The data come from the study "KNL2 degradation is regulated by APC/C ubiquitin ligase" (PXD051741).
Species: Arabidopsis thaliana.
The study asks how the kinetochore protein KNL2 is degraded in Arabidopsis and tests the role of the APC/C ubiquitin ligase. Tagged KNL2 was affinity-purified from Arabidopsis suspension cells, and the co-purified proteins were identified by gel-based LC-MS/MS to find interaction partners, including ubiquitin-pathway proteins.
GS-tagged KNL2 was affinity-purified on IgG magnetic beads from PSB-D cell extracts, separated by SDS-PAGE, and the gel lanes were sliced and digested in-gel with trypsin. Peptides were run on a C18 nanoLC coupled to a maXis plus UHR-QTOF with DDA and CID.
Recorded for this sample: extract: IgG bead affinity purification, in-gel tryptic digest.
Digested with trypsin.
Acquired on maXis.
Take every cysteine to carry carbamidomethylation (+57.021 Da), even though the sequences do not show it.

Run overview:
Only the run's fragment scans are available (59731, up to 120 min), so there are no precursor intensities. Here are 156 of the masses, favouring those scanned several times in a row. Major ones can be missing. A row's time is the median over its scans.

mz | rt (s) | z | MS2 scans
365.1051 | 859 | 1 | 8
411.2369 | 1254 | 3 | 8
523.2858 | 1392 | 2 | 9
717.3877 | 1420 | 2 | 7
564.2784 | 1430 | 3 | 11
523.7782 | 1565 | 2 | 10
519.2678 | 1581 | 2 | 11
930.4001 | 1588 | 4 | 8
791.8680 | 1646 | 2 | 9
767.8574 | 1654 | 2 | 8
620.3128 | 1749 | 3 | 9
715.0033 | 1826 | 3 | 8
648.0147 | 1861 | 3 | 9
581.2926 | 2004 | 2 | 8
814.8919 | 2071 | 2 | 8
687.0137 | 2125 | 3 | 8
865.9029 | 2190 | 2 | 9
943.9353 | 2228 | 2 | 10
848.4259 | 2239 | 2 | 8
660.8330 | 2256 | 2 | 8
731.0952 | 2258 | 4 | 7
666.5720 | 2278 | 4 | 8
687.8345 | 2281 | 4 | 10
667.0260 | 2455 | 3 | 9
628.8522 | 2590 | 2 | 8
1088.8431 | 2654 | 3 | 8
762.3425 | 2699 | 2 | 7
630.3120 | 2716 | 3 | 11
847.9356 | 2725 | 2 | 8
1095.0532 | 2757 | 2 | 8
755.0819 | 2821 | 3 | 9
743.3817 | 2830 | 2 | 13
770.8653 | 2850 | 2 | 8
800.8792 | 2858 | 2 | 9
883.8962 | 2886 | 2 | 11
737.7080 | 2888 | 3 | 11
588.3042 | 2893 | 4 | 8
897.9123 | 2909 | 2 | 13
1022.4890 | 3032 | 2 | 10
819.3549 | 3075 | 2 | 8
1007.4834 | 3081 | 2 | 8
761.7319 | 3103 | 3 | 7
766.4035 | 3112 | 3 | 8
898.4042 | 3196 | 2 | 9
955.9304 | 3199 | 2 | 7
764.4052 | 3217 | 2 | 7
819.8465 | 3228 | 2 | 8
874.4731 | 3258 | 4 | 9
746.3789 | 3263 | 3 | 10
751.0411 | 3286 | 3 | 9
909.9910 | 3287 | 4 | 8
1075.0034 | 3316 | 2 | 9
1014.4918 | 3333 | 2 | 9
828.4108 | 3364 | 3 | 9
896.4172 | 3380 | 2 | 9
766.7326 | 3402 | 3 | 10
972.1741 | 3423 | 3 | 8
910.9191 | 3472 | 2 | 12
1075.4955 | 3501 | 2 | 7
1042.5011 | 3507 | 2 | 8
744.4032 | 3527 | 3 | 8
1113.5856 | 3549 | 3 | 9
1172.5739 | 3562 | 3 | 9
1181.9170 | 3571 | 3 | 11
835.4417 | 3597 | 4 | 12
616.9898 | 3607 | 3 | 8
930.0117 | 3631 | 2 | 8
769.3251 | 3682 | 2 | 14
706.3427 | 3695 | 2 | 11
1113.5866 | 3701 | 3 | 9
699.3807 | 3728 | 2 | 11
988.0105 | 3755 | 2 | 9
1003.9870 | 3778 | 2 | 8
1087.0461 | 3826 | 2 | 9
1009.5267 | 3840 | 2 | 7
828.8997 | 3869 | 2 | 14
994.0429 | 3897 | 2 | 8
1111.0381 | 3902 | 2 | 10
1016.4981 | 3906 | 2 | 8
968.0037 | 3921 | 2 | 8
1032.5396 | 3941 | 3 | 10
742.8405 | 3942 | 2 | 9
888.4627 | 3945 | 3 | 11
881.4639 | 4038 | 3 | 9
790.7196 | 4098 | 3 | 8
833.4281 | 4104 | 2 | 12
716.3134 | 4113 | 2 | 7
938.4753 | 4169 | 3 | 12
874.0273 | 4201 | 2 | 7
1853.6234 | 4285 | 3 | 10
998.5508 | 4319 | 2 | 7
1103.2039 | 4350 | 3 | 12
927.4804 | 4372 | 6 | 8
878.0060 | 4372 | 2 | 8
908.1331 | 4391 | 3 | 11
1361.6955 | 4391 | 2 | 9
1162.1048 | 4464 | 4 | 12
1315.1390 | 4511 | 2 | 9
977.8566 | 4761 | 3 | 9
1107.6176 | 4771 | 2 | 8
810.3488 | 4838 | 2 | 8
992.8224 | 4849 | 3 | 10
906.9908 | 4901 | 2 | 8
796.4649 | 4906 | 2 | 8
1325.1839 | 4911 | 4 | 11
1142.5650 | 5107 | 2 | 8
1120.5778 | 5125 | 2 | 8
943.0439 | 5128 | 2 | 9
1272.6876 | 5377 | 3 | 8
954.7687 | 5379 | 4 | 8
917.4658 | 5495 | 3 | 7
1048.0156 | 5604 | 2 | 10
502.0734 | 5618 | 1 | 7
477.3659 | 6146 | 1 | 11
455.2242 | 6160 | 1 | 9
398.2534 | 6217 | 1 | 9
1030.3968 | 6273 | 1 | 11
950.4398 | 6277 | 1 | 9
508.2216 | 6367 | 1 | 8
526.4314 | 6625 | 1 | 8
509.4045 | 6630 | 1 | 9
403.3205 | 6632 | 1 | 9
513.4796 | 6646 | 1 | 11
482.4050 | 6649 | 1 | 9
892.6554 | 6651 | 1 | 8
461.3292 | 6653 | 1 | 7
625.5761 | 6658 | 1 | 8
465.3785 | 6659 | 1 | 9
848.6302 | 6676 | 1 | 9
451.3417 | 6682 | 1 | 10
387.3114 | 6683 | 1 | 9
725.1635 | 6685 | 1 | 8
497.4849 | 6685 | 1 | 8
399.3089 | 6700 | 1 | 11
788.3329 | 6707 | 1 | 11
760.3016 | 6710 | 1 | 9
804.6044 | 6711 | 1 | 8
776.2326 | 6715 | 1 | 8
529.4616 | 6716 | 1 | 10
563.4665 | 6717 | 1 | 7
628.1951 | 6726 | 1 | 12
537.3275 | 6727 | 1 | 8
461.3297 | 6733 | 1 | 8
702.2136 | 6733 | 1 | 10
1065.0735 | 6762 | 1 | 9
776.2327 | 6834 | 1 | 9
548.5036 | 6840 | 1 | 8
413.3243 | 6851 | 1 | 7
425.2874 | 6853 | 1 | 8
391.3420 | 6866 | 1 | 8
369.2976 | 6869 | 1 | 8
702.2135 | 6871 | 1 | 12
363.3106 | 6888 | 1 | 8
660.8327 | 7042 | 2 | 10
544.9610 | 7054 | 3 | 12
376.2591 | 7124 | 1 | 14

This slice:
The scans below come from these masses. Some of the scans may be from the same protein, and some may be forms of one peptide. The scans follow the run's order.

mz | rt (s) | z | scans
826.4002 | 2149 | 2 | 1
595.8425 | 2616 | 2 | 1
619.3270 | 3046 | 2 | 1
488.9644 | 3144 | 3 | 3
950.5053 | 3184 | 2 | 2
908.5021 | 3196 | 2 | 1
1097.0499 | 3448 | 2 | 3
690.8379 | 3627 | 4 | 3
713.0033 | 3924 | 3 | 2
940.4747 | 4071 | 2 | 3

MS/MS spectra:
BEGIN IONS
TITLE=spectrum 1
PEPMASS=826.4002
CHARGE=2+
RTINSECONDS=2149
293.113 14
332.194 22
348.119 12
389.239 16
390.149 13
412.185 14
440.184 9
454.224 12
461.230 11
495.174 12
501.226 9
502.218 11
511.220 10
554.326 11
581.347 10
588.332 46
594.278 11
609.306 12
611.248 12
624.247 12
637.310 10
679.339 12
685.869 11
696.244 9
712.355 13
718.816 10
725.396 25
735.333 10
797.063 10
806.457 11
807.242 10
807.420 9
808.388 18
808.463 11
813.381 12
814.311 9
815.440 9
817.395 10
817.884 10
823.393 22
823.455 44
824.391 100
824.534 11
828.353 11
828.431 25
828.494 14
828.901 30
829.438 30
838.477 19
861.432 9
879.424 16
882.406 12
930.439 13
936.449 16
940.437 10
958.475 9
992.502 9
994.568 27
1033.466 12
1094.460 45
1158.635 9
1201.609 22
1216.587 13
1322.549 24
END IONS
Fragment ions: 588.332 [y6] | 725.396 [y7] | 838.477 [y8] | 994.568 [y10] | 495.174 [b4] | 814.311 [b7] | 348.119 [b3-H2O] | 817.395 [p-H2O²⁺] | 817.884 [p-NH3²⁺]
Top hit: DSYEYGVLHPVASSK
How sure: 0.90
Not ruled out: none
Protein: AT3g56990/F24I3_70 (EDA7, Q9M1J9)

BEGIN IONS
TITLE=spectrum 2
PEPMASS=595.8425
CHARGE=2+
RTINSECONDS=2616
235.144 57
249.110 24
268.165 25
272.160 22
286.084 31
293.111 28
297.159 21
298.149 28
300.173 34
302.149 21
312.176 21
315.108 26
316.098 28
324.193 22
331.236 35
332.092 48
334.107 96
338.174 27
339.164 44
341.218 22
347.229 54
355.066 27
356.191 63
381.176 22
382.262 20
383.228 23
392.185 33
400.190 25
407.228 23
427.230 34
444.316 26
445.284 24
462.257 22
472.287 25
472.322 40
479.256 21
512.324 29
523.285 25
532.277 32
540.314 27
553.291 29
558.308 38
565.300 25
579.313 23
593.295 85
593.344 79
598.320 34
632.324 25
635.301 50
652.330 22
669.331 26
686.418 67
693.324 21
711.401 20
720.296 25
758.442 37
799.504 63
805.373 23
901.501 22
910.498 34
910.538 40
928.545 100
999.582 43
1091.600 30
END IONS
Fragment ions: 331.236 [y3] | 444.316 [y4] | 686.418 [y6] | 799.504 [y7] | 928.545 [y8] | 1091.600 [y9] | 392.185 [b3] | 910.538 [y8-H2O] | 235.144 [a2] | 356.191 [int LNQ] | 427.230 [int NQLA]
Top hit: VYELNQLALK
How sure: 0.99
Not ruled out: none
Protein: AT3g56990/F24I3_70 (EDA7, Q9M1J9)

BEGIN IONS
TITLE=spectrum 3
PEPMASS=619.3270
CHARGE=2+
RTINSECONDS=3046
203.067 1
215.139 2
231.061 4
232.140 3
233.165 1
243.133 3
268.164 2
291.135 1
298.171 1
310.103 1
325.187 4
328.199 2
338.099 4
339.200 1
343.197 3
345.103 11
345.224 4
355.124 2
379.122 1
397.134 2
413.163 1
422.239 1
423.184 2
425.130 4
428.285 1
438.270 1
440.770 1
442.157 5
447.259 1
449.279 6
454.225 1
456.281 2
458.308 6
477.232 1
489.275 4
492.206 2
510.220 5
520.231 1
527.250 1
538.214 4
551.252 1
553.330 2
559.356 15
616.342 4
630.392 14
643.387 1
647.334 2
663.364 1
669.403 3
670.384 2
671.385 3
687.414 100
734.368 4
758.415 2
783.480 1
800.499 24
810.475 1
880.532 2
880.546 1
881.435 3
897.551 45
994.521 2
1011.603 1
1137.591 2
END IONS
Fragment ions: 477.232 [y4] | 647.334 [y6] | 734.368 [y7] | 881.435 [y8] | 994.521 [y9] | 243.133 [b2] | 215.139 [a2]
Top hit: LEIFSLGDQSK via the M+1 peak
How sure: 0.35
Not ruled out: none
Protein: Sec1 family domain-containing protein MIP3 (MIP3, F4IP69), if the peptide is right

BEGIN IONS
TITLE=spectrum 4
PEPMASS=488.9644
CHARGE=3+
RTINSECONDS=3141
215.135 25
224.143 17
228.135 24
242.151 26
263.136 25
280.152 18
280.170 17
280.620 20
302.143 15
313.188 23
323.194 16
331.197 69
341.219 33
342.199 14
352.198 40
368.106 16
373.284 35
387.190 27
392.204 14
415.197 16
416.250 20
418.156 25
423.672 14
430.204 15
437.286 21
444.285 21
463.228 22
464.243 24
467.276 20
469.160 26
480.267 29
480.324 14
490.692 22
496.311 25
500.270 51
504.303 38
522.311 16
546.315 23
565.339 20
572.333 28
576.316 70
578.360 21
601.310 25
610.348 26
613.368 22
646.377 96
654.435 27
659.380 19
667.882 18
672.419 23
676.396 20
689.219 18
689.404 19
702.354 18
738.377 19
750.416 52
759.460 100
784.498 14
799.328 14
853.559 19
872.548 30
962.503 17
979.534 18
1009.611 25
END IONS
Fragment ions: 373.284 [y3] | 646.377 [y6] | 759.460 [y7] | 872.548 [y8] | 1009.611 [y9] | 676.396 [y12²⁺] | 242.151 [b2] | 572.333 [y5-NH3] | 667.882 [y12-NH3²⁺] | 224.143 [b2-H2O] | 576.316 [b5-NH3] | 689.404 [b6-NH3] | 352.198 [int LTH] | 387.190 [int IGTD]
Top hit: LQLTHLIGTDLLK
How sure: 0.99
Not ruled out: none
Protein: AT3g56990/F24I3_70 (EDA7, Q9M1J9)

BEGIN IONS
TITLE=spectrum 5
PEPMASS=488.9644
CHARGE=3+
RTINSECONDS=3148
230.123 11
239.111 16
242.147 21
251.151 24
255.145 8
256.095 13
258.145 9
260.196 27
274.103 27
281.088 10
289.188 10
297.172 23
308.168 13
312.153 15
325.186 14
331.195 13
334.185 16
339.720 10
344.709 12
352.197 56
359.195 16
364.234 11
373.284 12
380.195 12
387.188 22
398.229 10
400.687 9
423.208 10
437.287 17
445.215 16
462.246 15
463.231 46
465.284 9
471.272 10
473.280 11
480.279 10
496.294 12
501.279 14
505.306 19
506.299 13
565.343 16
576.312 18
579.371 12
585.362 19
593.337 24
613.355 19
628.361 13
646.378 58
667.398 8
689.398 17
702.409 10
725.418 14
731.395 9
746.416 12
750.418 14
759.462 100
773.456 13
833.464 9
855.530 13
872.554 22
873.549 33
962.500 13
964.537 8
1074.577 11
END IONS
The same precursor as scan 4 and at about the same time. The peaks in common include scan 4's b2, y3, y6, y7 and y8.
Fragment ions: 260.196 [y2] | 373.284 [y3] | 646.378 [y6] | 759.462 [y7] | 872.554 [y8] | 505.306 [y9²⁺] | 242.147 [b2] | 593.337 [b5] | 297.172 [b5²⁺] | 471.272 [y4-NH3] | 628.361 [y6-H2O] | 855.530 [y8-NH3] | 496.294 [y9-H2O²⁺] | 667.398 [y12-H2O²⁺] | 576.312 [b5-NH3] | 689.398 [b6-NH3] | 344.709 [b6-H2O²⁺] | 480.279 [b9-H2O²⁺] | 1074.577 [b10-H2O] | 565.343 [a5] | 256.095 [int GTD-H2O] | 274.103 [int GTD] | 352.197 [int LTH] | 364.234 [int HLI] | 387.188 [int IGTD] | 465.284 [int LTHL]
Top hit: LQLTHLIGTDLLK
How sure: 0.99
Not ruled out: none
Protein: AT3g56990/F24I3_70 (EDA7, Q9M1J9)

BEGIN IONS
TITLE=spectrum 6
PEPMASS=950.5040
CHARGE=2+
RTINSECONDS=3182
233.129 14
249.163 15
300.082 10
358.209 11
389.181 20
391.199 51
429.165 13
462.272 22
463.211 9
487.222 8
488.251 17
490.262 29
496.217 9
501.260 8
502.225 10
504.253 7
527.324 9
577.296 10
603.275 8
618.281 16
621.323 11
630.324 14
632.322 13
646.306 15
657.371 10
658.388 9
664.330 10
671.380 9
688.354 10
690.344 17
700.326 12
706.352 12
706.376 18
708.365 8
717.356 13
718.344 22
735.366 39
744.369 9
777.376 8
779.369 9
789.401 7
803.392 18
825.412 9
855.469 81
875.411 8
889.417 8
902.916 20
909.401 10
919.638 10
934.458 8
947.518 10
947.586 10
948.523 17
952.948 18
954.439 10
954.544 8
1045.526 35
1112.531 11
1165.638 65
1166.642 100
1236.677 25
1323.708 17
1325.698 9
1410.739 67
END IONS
Fragment ions: 358.209 [y3] | 657.371 [y5] | 855.469 [y7] | 954.544 [y8] | 1165.638 [y10] | 1236.677 [y11] | 1323.708 [y12] | 1410.739 [y13] | 391.199 [b3] | 490.262 [b4] | 577.296 [b5] | 664.330 [b6] | 735.366 [b7] | 1045.526 [b10] | 717.356 [b7-H2O] | 718.344 [b7-NH3] | 249.163 [a2] | 462.272 [a4]
Top hit: LYNVSSAPNVPTWLNPK
How sure: 0.99
Not ruled out: none
Protein: AT3g56990/F24I3_70 (EDA7, Q9M1J9)

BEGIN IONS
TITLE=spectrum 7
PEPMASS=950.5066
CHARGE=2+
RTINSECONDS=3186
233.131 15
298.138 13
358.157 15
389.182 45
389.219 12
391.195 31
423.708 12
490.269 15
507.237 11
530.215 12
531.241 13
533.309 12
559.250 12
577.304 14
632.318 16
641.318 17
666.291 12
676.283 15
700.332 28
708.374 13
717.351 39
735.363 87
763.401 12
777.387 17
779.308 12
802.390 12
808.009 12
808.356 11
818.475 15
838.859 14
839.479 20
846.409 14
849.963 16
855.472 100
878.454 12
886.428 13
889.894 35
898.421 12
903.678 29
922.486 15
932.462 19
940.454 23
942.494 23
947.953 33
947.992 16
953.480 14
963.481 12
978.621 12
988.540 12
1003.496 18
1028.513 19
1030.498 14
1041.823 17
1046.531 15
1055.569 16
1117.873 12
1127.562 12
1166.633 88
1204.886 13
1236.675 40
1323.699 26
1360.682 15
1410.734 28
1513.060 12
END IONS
The same precursor as scan 6 and at about the same time. Shared peaks include scan 6's b3, b4, b5, b7, y7, y11, y12 and y13.
Fragment ions: 855.472 [y7] | 1236.675 [y11] | 1323.699 [y12] | 1410.734 [y13] | 391.195 [b3] | 490.269 [b4] | 577.304 [b5] | 735.363 [b7] | 717.351 [b7-H2O] | 1028.513 [b10-NH3]
Top hit: LYNVSSAPNVPTWLNPK
How sure: 0.90
Not ruled out: none
Protein: AT3g56990/F24I3_70 (EDA7, Q9M1J9)

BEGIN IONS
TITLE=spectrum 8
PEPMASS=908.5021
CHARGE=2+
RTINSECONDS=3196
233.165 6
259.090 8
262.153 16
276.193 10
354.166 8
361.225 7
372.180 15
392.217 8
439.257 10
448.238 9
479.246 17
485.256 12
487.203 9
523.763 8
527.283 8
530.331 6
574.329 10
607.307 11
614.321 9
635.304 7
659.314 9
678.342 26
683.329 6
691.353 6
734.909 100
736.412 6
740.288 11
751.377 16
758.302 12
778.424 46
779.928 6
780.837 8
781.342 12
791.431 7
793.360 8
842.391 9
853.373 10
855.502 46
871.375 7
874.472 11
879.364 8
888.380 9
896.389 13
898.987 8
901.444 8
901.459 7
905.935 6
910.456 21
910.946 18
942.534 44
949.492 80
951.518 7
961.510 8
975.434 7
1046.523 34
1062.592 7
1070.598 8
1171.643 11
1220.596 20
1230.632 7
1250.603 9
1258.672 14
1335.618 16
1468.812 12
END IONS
Fragment ions: 262.153 [y2] | 361.225 [y3] | 574.329 [y5] | 855.502 [y8] | 942.534 [y9] | 1070.598 [y10] | 1171.643 [y11] | 1258.672 [y12] | 1468.812 [y14] | 734.909 [y14²⁺] | 778.424 [y15²⁺] | 874.472 [b8] | 961.510 [b9] | 527.283 [y10-NH3²⁺] | 233.165 [a2]
Top hit: FLSPLSTQSPALNVVSR
How sure: 0.99
Not ruled out: none
Protein: AT3g56990/F24I3_70 (EDA7, Q9M1J9)

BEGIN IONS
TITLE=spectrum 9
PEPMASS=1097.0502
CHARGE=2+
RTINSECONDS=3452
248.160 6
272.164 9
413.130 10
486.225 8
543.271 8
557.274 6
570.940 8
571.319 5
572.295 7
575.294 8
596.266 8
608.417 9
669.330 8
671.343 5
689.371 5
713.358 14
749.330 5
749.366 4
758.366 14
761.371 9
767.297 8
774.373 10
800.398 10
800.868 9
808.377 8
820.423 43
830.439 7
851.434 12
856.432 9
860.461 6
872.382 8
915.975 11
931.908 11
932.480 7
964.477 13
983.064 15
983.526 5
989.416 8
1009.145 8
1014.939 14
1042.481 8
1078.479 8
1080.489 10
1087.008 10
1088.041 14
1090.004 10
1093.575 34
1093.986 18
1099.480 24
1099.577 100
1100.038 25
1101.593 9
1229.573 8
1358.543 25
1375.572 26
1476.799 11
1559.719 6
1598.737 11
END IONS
Fragment ions: none made
Top hit: no reliable match

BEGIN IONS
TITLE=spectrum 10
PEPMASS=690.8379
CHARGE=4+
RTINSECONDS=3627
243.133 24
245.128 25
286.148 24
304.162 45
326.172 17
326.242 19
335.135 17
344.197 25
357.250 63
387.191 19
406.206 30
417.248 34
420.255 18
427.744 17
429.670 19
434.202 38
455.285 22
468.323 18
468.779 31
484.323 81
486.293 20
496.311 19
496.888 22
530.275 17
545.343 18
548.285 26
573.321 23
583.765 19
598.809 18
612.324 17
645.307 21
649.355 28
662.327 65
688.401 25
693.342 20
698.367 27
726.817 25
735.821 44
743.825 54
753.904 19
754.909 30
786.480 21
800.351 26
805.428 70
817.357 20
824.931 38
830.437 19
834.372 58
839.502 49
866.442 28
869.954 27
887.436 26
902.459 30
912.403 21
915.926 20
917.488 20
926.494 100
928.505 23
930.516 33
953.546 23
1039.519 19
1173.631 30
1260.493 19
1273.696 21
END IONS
Fragment ions: none made
Top hit: no confident match

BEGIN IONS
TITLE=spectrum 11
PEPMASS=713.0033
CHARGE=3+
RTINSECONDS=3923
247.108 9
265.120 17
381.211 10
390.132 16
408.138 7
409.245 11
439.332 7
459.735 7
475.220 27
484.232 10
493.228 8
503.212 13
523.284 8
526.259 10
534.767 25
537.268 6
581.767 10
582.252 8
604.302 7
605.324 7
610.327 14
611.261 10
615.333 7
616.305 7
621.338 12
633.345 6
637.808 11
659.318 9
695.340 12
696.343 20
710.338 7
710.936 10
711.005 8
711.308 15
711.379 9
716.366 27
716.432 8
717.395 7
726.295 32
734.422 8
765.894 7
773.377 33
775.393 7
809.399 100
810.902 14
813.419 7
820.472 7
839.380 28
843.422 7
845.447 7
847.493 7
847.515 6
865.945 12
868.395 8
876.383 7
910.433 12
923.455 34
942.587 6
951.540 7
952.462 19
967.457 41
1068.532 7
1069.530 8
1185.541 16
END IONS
Fragment ions: 381.211 [y3] | 611.261 [y5] | 726.295 [y6] | 839.380 [y7] | 952.462 [y8] | 582.252 [b5] | 695.340 [b6] | 1185.541 [b10]
Top hit: HLDSEIVDFEILDDDFSK
How sure: 0.90
Not ruled out: none
Protein: AT3g56990/F24I3_70 (EDA7, Q9M1J9)

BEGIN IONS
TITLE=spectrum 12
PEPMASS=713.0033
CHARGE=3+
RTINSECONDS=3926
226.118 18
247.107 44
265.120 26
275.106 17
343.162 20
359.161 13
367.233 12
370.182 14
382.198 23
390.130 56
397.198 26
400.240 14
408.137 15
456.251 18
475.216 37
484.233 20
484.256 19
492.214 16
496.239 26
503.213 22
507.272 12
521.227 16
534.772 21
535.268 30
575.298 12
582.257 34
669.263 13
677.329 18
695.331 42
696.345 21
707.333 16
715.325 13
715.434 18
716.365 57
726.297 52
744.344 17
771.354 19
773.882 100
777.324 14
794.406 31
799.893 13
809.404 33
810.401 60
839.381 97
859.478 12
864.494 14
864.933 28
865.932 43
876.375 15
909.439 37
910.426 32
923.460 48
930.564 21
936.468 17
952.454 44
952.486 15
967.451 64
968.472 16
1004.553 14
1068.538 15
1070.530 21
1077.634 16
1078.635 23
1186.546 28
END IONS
Same precursor as scan 11 and at about the same time. Shared peaks include that scan's b5, b6, y6, y7 and y8.
Fragment ions: 496.239 [y4] | 726.297 [y6] | 839.381 [y7] | 952.454 [y8] | 582.257 [b5] | 695.331 [b6] | 794.406 [b7] | 909.439 [b8] | 677.329 [b6-H2O] | 707.333 [p-NH3³⁺]
Top hit: HLDSEIVDFEILDDDFSK
How sure: 0.90
Not ruled out: none
Protein: AT3g56990/F24I3_70 (EDA7, Q9M1J9)

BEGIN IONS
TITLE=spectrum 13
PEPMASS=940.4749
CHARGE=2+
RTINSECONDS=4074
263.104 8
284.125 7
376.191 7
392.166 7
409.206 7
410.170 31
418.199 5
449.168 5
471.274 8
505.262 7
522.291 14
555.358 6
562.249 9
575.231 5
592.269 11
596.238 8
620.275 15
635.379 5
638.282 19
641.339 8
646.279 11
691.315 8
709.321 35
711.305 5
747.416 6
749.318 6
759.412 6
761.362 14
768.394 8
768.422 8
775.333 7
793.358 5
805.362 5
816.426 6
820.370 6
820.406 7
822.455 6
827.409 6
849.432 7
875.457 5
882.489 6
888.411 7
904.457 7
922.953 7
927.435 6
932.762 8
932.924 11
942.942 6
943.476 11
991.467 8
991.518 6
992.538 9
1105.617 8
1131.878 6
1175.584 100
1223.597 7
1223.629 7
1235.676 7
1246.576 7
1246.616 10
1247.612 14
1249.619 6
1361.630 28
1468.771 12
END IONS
Fragment ions: 522.291 [y4] | 635.379 [y5] | 992.538 [y9] | 1105.617 [y10] | 1468.771 [y13] | 284.125 [b3] | 646.279 [b6] | 775.333 [b7] | 888.411 [b8] | 505.262 [y4-NH3]
Top hit: APDQSFELTNAAIDFLK
How sure: 0.90
Not ruled out: none
Protein: Mitochondrial Rho GTPase 1 (MIRO1, Q8RXF8)

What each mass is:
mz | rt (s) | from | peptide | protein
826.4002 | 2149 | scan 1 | DSYEYGVLHPVASSK | EDA7
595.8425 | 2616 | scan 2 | VYELNQLALK | EDA7
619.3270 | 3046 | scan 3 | LEIFSLGDQSK via the M+1 peak (only a guess) | MIP3, if the peptide is right
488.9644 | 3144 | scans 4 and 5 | LQLTHLIGTDLLK | EDA7
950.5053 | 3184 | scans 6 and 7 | LYNVSSAPNVPTWLNPK | EDA7
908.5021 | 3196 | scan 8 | FLSPLSTQSPALNVVSR | EDA7
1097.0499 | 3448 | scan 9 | no label | -
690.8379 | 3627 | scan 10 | no label | -
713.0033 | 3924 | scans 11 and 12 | HLDSEIVDFEILDDDFSK | EDA7
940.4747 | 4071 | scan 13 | APDQSFELTNAAIDFLK | MIRO1

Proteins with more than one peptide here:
- Scans 1, 2, 4, 5, 6, 7, 8, 11 and 12: 6 peptides of AT3g56990/F24I3_70 (EDA7, Q9M1J9). These scans cover residues 18-34, 85-94, 98-115, 174-190, 391-403 and 518-532 of its 711 residues.